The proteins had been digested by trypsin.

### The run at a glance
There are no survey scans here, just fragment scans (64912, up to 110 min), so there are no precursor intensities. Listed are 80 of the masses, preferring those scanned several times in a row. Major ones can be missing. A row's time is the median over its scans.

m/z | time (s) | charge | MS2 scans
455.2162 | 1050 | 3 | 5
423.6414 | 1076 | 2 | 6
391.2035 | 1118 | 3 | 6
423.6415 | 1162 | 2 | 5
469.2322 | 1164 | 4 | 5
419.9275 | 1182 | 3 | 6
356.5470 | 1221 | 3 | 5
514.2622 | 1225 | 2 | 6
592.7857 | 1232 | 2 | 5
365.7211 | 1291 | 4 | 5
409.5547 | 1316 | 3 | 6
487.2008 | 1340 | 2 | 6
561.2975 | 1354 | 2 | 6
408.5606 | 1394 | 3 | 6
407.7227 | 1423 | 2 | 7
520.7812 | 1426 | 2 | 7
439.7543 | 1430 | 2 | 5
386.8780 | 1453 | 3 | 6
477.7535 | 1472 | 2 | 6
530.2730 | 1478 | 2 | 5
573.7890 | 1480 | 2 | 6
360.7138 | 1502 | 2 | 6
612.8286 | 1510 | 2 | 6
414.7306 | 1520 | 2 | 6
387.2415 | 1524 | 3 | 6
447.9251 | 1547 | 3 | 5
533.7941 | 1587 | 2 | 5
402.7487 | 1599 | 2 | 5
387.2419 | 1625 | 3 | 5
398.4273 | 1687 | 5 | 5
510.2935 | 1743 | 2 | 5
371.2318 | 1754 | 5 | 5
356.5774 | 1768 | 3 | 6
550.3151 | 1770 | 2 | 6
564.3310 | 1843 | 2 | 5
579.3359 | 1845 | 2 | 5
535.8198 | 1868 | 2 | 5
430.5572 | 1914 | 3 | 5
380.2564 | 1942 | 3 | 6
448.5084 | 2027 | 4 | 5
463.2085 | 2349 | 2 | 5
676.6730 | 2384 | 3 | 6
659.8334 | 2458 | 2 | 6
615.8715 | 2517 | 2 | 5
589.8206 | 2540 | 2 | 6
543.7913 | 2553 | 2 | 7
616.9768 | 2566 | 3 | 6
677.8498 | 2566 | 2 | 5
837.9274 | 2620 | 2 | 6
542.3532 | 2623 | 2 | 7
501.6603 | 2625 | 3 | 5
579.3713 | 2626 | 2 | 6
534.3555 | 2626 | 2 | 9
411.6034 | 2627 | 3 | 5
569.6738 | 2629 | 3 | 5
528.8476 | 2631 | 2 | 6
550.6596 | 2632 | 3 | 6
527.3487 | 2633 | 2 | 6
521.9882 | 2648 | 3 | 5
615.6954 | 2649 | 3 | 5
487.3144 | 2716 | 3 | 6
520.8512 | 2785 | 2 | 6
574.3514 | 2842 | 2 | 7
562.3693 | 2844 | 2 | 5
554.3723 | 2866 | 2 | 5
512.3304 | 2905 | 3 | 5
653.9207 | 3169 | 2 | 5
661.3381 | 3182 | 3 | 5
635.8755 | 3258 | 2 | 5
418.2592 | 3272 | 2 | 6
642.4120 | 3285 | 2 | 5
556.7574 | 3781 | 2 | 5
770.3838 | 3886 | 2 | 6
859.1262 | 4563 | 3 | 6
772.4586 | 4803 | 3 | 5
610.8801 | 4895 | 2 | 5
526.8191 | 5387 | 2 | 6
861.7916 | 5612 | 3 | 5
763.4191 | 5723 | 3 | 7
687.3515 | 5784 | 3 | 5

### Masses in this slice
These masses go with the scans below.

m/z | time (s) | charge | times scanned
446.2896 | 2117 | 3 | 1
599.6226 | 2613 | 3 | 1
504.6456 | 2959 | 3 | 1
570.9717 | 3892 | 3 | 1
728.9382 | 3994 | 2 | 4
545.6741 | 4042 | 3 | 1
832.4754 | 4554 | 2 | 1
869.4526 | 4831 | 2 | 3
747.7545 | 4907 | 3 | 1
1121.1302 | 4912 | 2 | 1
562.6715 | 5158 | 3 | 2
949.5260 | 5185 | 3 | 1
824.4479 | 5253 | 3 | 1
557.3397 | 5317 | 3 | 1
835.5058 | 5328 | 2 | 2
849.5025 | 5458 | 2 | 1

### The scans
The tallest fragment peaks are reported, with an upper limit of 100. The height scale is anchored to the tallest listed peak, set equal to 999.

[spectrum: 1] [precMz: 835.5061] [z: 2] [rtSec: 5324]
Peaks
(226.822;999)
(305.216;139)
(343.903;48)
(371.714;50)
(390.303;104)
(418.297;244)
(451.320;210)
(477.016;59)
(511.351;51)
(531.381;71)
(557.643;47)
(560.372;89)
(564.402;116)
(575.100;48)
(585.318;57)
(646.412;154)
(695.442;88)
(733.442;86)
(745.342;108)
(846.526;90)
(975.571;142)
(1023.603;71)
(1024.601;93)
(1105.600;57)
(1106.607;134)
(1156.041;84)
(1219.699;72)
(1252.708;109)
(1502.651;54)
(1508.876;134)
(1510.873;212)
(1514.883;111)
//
Peptide: (tmtpro)-IIDSLEMLK(tmtpro) (prob. 99%)
Fragment ions: 305.216 intact tag, 390.303 a1, 418.297 b1, 451.320 y1, 531.381 b2, 564.402 y2, 646.412 b3, 695.442 y3, 733.442 b4, 846.526 b5, 975.571 b6, 1024.601 y6, 1106.607 b7, 1219.699 b8, 1252.708 y8

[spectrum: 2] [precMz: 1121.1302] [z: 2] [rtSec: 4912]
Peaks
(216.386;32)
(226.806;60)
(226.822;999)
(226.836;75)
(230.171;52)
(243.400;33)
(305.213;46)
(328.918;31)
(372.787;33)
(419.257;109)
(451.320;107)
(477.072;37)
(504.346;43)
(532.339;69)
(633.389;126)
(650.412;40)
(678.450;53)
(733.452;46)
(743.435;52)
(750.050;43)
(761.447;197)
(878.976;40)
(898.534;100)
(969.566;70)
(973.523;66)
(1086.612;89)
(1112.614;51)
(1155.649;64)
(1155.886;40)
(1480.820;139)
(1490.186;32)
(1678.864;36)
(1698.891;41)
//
Peptide: (tmtpro)-NITQPDLWAGYNLK(tmtpro) (prob. 99%)
Fragment ions: 305.213 intact tag, 419.257 b1, 451.320 y1, 504.346 a2, 532.339 b2, 633.389 b3, 678.450 y3, 733.452 a4, 743.435 b4-H2O, 761.447 b4, 898.534 y5, 969.566 y6, 973.523 b6, 1086.612 b7, 1112.614 prec-NH3^2, 1155.649 y7, 1480.820 y10

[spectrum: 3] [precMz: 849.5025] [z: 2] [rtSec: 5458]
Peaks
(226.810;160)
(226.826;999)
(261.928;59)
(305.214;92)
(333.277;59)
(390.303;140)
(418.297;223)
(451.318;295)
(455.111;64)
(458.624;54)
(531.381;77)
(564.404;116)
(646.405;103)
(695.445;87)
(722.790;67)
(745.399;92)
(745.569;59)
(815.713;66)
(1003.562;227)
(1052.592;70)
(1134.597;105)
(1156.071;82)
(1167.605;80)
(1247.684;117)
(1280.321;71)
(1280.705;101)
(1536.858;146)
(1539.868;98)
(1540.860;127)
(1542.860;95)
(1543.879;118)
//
Compared with scan 1, this peptide measures about 27.99 Da heavier. Recurring here: scan 1's b1, b2, b3, y1, y2 and y3. Shifted by that mass: scan 1's b6 to 1003.562, b7 to 1134.597, b8 to 1247.684, y6 to 1052.592, y8 to 1280.705.
Peptide: (tmtpro)-IIDS(fo)LEMLK(tmtpro) (prob. 85%) or another sequence or form (prob. 15%)
Fragment ions: 305.214 intact tag, 390.303 a1, 418.297 b1, 451.318 y1, 531.381 b2, 564.404 y2, 646.405 b3, 695.445 y3, 1003.562 b6, 1052.592 y6, 1134.597 b7, 1247.684 b8, 1280.705 y8

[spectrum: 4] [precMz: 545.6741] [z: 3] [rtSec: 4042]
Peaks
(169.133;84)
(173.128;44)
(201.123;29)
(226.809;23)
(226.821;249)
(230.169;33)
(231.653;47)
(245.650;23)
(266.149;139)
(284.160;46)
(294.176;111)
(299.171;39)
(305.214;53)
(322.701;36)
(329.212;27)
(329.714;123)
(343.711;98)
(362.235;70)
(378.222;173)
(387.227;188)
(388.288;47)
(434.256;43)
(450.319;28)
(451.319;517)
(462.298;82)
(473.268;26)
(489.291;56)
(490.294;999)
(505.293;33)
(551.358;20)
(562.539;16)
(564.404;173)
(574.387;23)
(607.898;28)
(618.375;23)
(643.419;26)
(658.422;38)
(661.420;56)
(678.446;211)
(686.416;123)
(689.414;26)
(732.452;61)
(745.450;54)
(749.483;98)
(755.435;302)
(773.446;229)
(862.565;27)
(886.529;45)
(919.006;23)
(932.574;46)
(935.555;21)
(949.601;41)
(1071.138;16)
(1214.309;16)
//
Peptide: (tmtpro)-GQPVSLANLK(tmtpro) (prob. 99%)
Fragment ions: 173.128 internal SL-CO, 201.123 internal SL, 266.149 internal PVS-H2O, 284.160 internal PVS, 299.171 internal LAN, 305.214 intact tag, 362.235 b1, 451.319 y1, 462.298 a2, 473.268 b2-NH3, 490.294 b2, 564.404 y2, 658.422 a4, 661.420 y3-NH3, 678.446 y3, 686.416 b4, 732.452 y4-NH3, 745.450 a5, 749.483 y4, 755.435 b5-H2O, 773.446 b5, 862.565 y5, 886.529 b6, 932.574 y6-NH3, 949.601 y6

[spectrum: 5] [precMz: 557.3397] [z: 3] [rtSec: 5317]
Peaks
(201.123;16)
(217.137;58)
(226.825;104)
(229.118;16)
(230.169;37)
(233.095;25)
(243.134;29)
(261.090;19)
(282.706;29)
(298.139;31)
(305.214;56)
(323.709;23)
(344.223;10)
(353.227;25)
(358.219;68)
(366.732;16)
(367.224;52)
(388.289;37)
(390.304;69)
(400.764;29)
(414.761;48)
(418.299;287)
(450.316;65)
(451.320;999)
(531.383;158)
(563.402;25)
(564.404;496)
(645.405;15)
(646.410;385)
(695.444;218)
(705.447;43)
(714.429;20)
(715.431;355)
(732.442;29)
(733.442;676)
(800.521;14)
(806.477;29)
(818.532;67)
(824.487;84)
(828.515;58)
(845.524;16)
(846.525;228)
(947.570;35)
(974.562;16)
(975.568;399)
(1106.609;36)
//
The same neutral mass as scan 1, in a different charge state and at about the same time. Recurring here: that scan's b3, b4, b5, b6, b7, y1, y2 and y3.
Peptide: (tmtpro)-IIDSLEMLK(tmtpro) (prob. 99%)
Fragment ions: 201.123 internal SL, 229.118 internal ID, 233.095 internal EM-CO, 243.134 internal LE, 261.090 internal EM, 282.706 y2^2, 305.214 intact tag, 390.304 a1, 418.299 b1, 451.320 y1, 531.383 b2, 564.404 y2, 646.410 b3, 695.444 y3, 705.447 a4, 715.431 b4-H2O, 733.442 b4, 806.477 y4-H2O, 818.532 a5, 824.487 y4, 828.515 b5-H2O, 846.525 b5, 947.570 a6, 975.568 b6, 1106.609 b7

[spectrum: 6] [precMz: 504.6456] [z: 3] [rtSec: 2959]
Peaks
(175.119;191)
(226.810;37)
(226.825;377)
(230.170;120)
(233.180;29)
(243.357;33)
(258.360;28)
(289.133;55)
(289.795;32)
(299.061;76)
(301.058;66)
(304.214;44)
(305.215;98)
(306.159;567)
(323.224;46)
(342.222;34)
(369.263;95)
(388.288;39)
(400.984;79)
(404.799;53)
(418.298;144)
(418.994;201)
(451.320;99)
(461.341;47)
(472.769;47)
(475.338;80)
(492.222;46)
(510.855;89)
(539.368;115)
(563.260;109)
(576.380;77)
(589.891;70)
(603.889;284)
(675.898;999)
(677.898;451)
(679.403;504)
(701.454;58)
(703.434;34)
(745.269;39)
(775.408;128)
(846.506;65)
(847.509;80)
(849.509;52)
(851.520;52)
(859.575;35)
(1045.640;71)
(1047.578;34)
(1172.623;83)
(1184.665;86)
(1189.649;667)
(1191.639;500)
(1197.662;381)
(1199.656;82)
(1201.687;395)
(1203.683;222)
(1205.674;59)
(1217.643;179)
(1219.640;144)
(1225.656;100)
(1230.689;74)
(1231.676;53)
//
Peptide: (tmtpro)-K(tmtpro)VLAGEMR (prob. 99%)
Fragment ions: 175.119 y1, 289.133 y2-NH3, 305.215 intact tag, 306.159 y2, 369.263 b1^2, 475.338 b3^2, 492.222 y4, 510.855 b4^2, 539.368 b5^2, 563.260 y5, 603.889 b6^2, 775.408 y7

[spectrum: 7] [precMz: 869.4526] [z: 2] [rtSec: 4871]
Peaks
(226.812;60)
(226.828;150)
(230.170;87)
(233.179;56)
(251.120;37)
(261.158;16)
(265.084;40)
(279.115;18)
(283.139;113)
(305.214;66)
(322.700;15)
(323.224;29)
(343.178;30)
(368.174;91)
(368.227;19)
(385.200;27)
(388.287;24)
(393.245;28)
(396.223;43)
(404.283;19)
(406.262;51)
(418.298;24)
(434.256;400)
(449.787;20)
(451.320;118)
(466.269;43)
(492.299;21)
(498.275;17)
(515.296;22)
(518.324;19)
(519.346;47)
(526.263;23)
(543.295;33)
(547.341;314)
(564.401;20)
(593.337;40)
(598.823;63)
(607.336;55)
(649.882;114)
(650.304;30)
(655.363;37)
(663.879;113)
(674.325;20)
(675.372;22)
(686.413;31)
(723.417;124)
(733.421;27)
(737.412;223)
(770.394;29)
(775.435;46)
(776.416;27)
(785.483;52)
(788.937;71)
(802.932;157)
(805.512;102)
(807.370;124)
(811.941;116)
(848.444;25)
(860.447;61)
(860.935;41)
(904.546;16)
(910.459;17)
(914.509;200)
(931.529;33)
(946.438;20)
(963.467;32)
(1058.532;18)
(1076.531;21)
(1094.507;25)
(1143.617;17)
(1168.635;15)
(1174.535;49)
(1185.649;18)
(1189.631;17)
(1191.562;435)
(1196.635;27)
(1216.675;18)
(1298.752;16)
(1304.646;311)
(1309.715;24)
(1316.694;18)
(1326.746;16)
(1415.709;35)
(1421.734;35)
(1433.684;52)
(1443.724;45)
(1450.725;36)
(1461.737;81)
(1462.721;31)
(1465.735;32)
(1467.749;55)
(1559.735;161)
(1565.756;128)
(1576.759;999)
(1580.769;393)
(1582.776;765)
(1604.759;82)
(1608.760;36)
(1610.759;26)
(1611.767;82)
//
Peptide: (tmtpro)-EIPMRPGQLFMD (prob. 99%)
Fragment ions: 265.084 y2, 283.139 internal PGQ, 305.214 intact tag, 385.200 internal PMR, 396.223 internal PGQL, 406.262 a1, 434.256 b1, 519.346 a2, 543.295 internal PGQLF, 547.341 b2, 598.823 b8-NH3^2, 607.336 b8^2, 655.363 b9-NH3^2, 663.879 b9^2, 737.412 b10^2, 775.435 b4, 802.932 b11^2, 807.370 y7, 860.447 prec-H2O^2, 860.935 prec-NH3^2, 914.509 b5-NH3, 931.529 b5, 946.438 y8-NH3, 963.467 y8, 1094.507 y9, 1174.535 y10-NH3, 1191.562 y10, 1196.635 b8-NH3, 1298.752 a9, 1304.646 y11, 1309.715 b9-NH3, 1326.746 b9

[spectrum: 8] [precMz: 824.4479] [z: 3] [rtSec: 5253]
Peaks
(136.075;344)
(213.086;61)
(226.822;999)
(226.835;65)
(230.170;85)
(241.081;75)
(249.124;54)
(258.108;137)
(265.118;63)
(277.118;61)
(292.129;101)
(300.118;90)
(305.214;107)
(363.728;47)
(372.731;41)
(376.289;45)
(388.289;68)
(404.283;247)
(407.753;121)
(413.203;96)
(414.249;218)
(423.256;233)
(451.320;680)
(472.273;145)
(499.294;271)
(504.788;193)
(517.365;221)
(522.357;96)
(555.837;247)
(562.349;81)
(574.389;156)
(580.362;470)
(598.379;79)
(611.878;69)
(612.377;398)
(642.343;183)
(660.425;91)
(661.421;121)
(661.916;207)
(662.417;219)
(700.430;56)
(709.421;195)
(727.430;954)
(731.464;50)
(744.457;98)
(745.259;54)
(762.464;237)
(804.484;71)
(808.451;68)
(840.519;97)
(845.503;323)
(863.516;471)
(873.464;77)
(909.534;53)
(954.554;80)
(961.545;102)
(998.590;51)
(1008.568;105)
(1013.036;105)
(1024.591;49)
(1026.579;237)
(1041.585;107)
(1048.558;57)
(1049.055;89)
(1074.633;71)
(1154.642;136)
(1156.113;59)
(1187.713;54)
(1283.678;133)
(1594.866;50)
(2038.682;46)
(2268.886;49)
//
Peptide: (tmtpro)-VIGSTTYQEFSNIFEK(tmtpro) (prob. 99%)
Fragment ions: 136.075 immonium Y, 249.124 internal EF-CO, 258.108 internal QE, 265.118 internal TY, 277.118 internal EF, 292.129 internal YQ, 305.214 intact tag, 376.289 a1, 404.283 b1, 451.320 y1, 517.365 b2, 562.349 y2-H2O, 574.389 b3, 580.362 y2, 661.421 b4, 709.421 y3-H2O, 727.430 y3, 744.457 b5-H2O, 762.464 b5, 840.519 y4, 845.503 b6-H2O, 863.516 b6, 954.554 y5, 998.590 a7, 1008.568 b7-H2O, 1026.579 b7, 1041.585 y6, 1154.642 b8, 1283.678 b9

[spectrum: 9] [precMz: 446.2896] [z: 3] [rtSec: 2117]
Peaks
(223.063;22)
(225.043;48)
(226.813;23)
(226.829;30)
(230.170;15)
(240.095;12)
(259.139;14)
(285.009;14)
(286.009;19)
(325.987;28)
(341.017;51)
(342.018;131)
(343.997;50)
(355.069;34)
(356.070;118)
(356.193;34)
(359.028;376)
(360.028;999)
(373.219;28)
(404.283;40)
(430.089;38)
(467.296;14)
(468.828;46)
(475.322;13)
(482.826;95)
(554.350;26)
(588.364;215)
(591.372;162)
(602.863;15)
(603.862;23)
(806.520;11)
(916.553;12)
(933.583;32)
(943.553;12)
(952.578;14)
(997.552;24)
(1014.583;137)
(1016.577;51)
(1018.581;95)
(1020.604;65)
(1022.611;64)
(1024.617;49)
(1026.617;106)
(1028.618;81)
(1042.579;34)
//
Peptide: (tmtpro)-VAGK(tmtpro)PTR (prob. 90%)
Fragment ions: 259.139 y2-NH3, 356.193 y3-NH3, 373.219 y3, 404.283 b1, 467.296 y6^2, 475.322 b2, 482.826 b4^2, 916.553 y6-NH3, 933.583 y6

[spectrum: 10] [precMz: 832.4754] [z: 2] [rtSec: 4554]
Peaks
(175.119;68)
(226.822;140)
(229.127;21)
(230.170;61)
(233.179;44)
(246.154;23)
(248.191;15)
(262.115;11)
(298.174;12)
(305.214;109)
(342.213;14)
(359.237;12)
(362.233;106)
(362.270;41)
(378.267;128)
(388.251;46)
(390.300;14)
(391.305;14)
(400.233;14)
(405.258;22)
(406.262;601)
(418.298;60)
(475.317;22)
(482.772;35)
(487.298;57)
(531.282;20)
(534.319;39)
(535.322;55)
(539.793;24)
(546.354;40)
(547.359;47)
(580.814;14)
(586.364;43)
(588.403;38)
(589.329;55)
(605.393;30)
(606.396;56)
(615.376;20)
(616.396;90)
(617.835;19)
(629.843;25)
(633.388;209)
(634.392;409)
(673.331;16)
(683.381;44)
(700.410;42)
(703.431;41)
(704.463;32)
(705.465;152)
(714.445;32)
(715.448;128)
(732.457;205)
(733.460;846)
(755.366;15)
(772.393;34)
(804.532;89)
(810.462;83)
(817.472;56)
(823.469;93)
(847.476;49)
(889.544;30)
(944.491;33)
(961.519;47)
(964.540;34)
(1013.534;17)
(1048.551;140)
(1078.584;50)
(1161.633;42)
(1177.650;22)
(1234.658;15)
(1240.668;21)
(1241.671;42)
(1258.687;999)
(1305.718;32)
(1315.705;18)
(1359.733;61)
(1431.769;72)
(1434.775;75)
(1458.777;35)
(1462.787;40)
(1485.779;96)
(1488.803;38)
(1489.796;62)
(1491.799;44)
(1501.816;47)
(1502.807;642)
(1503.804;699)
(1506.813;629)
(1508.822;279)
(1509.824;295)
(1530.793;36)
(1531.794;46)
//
Peptide: (tmtpro)-TPLSNFNVGAIAR (prob. 99%)
Fragment ions: 175.119 y1, 229.127 y2-NH3, 246.154 y2, 298.174 internal PLS, 305.214 intact tag, 342.213 y3-NH3, 359.237 y3, 378.267 a1, 406.262 b1, 475.317 a2, 487.298 y5, 586.364 y6, 588.403 a3, 616.396 b3, 629.843 y12^2, 673.331 internal PLSNFN, 683.381 y7-NH3, 700.410 y7, 703.431 b4, 817.472 b5, 823.469 prec-H2O^2, 847.476 y8, 944.491 y9-NH3, 961.519 y9, 964.540 b6, 1048.551 y10, 1078.584 b7, 1161.633 y11, 1177.650 b8, 1240.668 y12-H2O, 1241.671 y12-NH3, 1258.687 y12, 1305.718 b10

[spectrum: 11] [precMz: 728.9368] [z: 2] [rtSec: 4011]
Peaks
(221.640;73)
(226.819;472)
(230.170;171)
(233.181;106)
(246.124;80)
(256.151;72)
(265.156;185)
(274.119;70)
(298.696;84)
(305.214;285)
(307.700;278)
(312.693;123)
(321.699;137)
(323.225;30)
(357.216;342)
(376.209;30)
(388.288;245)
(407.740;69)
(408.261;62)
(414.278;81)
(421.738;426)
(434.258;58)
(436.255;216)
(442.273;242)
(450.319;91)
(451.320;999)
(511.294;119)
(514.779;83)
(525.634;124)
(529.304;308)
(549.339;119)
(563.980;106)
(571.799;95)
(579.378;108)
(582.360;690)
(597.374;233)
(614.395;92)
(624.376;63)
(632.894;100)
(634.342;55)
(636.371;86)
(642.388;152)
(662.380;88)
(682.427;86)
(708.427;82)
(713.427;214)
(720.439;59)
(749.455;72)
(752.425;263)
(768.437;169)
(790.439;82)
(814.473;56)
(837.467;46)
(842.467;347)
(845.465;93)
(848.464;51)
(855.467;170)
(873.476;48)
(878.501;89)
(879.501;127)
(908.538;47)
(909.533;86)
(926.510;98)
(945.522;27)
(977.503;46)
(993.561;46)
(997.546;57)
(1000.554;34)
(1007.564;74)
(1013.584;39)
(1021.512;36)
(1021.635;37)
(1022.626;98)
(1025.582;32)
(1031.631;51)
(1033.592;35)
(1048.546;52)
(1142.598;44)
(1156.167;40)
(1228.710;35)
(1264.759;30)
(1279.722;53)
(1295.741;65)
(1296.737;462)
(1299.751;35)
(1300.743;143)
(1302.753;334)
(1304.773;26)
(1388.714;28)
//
Peptide: (tmtpro)-MLSLEQK(tmtpro) (prob. 99%)
Fragment ions: 305.214 intact tag, 408.261 a1, 436.255 b1, 451.320 y1, 549.339 b2, 579.378 y2, 636.371 b3, 708.427 y3, 749.455 b4, 878.501 b5, 908.538 y5
Probable second peptide in the scan: (tmtpro)-HSIAEWNK(tmtpro)DQTAASWMK(tmtpro), 4+, precursor 729.64. Ions: 529.304 b2, 582.360 y2, 642.388 b3, 713.427 b4, 768.437 y3, 842.467 b5, 855.467 y4, 926.510 y5, 997.546 y6, 1142.598 b7

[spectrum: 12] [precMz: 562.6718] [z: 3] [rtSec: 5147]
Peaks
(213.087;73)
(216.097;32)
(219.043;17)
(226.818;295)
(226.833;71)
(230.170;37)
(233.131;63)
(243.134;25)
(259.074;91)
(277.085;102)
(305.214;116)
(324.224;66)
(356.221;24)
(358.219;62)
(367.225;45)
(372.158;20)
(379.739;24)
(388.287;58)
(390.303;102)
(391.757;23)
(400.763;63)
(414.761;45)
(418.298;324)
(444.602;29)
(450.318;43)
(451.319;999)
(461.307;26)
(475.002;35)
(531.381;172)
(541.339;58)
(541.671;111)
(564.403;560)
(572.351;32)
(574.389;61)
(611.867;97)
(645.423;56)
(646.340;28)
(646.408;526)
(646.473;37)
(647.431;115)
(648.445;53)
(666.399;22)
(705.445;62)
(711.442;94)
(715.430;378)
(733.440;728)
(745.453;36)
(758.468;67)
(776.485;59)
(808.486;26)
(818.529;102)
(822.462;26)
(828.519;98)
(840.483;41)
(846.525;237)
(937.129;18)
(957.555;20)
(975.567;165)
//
Compared with scan 1, the neutral mass is about 16.00 Da heavier. Recurring here: scan 1's b1, b2, b3, b4, b5, b6, y1 and y2. Shifted by that mass: that scan's y3 to 711.442.
Peptide: (tmtpro)-IIDSLEM(ox)LK(tmtpro) (prob. 99%)
Fragment ions: 243.134 internal LE, 259.074 internal EM(ox)-H2O, 277.085 internal EM(ox), 305.214 intact tag, 324.224 y3-CH4SO^2, 356.221 y3^2, 390.303 a1, 418.298 b1, 451.319 y1, 531.381 b2, 541.339 prec-CH4SO^3, 541.671 prec-CH4SO^3 M+1, 564.403 y2, 646.408 b3, 705.445 a4, 711.442 y3, 715.430 b4-H2O, 733.440 b4, 776.485 y4-CH4SO, 818.529 a5, 828.519 b5-H2O, 840.483 y4, 846.525 b5, 957.555 b6-H2O, 975.567 b6

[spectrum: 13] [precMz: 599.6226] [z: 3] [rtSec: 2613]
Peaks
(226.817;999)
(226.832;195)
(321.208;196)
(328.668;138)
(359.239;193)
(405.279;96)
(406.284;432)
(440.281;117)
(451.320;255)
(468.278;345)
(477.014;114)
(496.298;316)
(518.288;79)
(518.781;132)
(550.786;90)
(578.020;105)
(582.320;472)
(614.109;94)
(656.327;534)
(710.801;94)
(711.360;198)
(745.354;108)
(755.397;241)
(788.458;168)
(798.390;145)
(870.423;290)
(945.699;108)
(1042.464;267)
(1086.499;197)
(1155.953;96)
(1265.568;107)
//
Peptide: (tmtpro)-YNESEDVC(cam)HAIR (prob. 99%)
Fragment ions: 328.668 y5^2, 359.239 y3, 440.281 a1, 468.278 b1, 496.298 y4, 582.320 b2, 656.327 y5, 710.801 b9-H2O^2, 711.360 b3, 755.397 y6, 798.390 b4, 870.423 y7, 1042.464 b6, 1086.499 y9

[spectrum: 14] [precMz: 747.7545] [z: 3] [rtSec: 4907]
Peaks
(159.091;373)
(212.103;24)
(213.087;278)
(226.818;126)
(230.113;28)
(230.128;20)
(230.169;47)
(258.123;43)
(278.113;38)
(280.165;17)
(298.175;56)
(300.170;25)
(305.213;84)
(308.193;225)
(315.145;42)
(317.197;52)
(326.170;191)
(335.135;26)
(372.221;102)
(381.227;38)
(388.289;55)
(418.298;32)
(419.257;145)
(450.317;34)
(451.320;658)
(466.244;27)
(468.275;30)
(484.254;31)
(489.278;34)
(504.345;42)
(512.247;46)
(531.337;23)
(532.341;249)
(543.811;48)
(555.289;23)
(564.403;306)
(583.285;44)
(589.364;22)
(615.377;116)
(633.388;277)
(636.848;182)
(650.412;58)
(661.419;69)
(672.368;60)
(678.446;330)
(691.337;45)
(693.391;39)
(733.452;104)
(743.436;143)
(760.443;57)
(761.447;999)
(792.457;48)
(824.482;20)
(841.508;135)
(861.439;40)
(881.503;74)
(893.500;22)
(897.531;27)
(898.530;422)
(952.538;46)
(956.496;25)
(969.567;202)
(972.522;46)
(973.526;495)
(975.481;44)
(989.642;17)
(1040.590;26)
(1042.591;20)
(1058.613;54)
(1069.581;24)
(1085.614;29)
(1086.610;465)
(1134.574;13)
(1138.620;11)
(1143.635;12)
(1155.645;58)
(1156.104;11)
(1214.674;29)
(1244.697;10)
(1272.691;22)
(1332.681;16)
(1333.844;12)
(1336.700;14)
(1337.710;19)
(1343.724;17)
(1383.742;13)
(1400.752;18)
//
The same neutral mass as scan 2, in a different charge state and at about the same time. Shared peaks include that scan's b4, b6, b7, y1, y3, y5, y6 and y7.
Peptide: (tmtpro)-NITQPDLWAGYNLK(tmtpro) (prob. 99%)
Fragment ions: 159.091 immonium W, 212.103 internal TQ-H2O, 213.087 internal PD, 230.113 internal TQ, 230.128 internal WA-CO, 258.123 internal WA, 278.113 internal YN, 300.170 internal LW, 305.213 intact tag, 315.145 internal WAG, 326.170 internal PDL, 335.135 internal GYN, 419.257 b1, 451.320 y1, 504.345 a2, 512.247 internal PDLW, 532.341 b2, 564.403 y2, 583.285 internal PDLWA, 615.377 b3-H2O, 633.388 b3, 661.419 y3-NH3, 678.446 y3, 733.452 a4, 743.436 b4-H2O, 761.447 b4, 824.482 y4-NH3, 841.508 y4, 881.503 y5-NH3, 898.530 y5, 952.538 y6-NH3, 956.496 b6-NH3, 969.567 y6, 973.526 b6, 1058.613 a7, 1069.581 b7-NH3, 1086.610 b7, 1138.620 y7-NH3, 1155.645 y7, 1244.697 a8, 1272.691 b8, 1343.724 b9, 1400.752 b10

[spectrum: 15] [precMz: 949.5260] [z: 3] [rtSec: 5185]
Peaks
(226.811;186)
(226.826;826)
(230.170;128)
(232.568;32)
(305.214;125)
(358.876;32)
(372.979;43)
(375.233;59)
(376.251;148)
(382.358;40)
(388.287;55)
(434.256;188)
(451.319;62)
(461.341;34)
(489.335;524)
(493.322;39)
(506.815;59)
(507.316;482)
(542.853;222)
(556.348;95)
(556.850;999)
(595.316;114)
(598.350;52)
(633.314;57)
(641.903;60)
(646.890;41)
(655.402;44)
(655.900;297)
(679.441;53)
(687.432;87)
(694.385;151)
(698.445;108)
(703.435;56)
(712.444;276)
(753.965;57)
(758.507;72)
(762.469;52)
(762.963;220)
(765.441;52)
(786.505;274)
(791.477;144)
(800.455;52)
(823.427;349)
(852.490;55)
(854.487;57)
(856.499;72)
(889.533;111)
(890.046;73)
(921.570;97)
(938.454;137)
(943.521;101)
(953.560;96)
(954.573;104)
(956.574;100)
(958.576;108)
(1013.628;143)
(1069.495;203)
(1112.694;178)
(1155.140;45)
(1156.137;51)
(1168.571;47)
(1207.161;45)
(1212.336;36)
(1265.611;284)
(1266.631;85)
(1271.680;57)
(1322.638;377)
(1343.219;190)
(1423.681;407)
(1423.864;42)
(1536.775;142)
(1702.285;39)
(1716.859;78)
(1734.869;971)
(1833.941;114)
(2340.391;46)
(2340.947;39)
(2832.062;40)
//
Peptide: (tmtpro)-EFK(tmtpro)VPTLTGPVMDEVGYLSR (prob. 99%)
Fragment ions: 305.214 intact tag, 375.233 y3, 434.256 b1, 507.316 b3^2, 556.850 b4^2, 595.316 y5, 633.314 y11^2, 646.890 b6-H2O^2, 655.900 b6^2, 679.441 internal FK(tmtpro)V, 694.385 y6, 703.435 b7-H2O^2, 712.444 b7^2, 753.965 b8-H2O^2, 762.963 b8^2, 791.477 b9^2, 823.427 y7, 889.533 b11^2, 938.454 y8, 943.521 prec-H2O^3, 1013.628 b3, 1069.495 y9, 1112.694 b4, 1155.140 b16^2, 1168.571 y10, 1207.161 y19^2, 1265.611 y11, 1322.638 y12, 1423.681 y13, 1423.864 b7, 1536.775 y14, 1716.859 y16-H2O, 1734.869 y16, 1833.941 y17

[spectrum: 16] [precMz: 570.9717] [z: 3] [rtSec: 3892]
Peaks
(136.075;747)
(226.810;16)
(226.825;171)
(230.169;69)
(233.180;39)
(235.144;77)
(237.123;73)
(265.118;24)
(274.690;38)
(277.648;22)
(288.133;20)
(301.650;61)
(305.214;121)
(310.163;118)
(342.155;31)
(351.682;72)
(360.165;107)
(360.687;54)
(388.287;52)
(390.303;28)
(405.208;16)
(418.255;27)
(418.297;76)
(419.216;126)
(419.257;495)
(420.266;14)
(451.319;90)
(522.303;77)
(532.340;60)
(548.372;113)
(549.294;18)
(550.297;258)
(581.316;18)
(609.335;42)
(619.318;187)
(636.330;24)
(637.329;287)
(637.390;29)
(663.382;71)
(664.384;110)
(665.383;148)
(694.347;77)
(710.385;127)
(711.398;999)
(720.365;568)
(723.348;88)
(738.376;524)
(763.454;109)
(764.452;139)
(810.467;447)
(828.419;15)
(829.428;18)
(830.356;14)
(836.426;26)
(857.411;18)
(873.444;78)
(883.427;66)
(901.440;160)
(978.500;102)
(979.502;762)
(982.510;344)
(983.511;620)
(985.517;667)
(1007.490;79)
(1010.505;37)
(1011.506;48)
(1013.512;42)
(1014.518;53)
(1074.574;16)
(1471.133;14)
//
Peptide: (tmtpro)-NMSTYVD(-h2o)YK(tmtpro) (prob. 90%)
Fragment ions: 136.075 immonium Y, 237.123 internal TY-CO, 265.118 internal TY, 305.214 intact tag, 419.257 b1, 451.319 y1, 522.303 a2, 550.297 b2, 609.335 a3, 619.318 b3-H2O, 637.329 b3, 710.385 a4, 711.398 y3, 720.365 b4-H2O, 738.376 b4, 810.467 y4, 873.444 a5, 883.427 b5-H2O, 901.440 b5, 1074.574 y6

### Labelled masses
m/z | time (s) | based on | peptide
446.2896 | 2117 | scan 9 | (tmtpro)-VAGK(tmtpro)PTR
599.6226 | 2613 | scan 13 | (tmtpro)-YNESEDVC(cam)HAIR
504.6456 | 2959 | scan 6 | (tmtpro)-K(tmtpro)VLAGEMR
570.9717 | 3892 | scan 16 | (tmtpro)-NMSTYVD(-h2o)YK(tmtpro)
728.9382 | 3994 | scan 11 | (tmtpro)-MLSLEQK(tmtpro)
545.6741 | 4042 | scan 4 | (tmtpro)-GQPVSLANLK(tmtpro)
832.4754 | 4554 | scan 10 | (tmtpro)-TPLSNFNVGAIAR
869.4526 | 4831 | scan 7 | (tmtpro)-EIPMRPGQLFMD
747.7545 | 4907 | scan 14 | (tmtpro)-NITQPDLWAGYNLK(tmtpro)
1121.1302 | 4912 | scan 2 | (tmtpro)-NITQPDLWAGYNLK(tmtpro)
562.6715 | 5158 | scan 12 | (tmtpro)-IIDSLEM(ox)LK(tmtpro)
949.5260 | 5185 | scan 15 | (tmtpro)-EFK(tmtpro)VPTLTGPVMDEVGYLSR
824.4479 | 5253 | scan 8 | (tmtpro)-VIGSTTYQEFSNIFEK(tmtpro)
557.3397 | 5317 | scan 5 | (tmtpro)-IIDSLEMLK(tmtpro)
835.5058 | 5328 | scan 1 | (tmtpro)-IIDSLEMLK(tmtpro)
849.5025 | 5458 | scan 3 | (tmtpro)-IIDS(fo)LEMLK(tmtpro)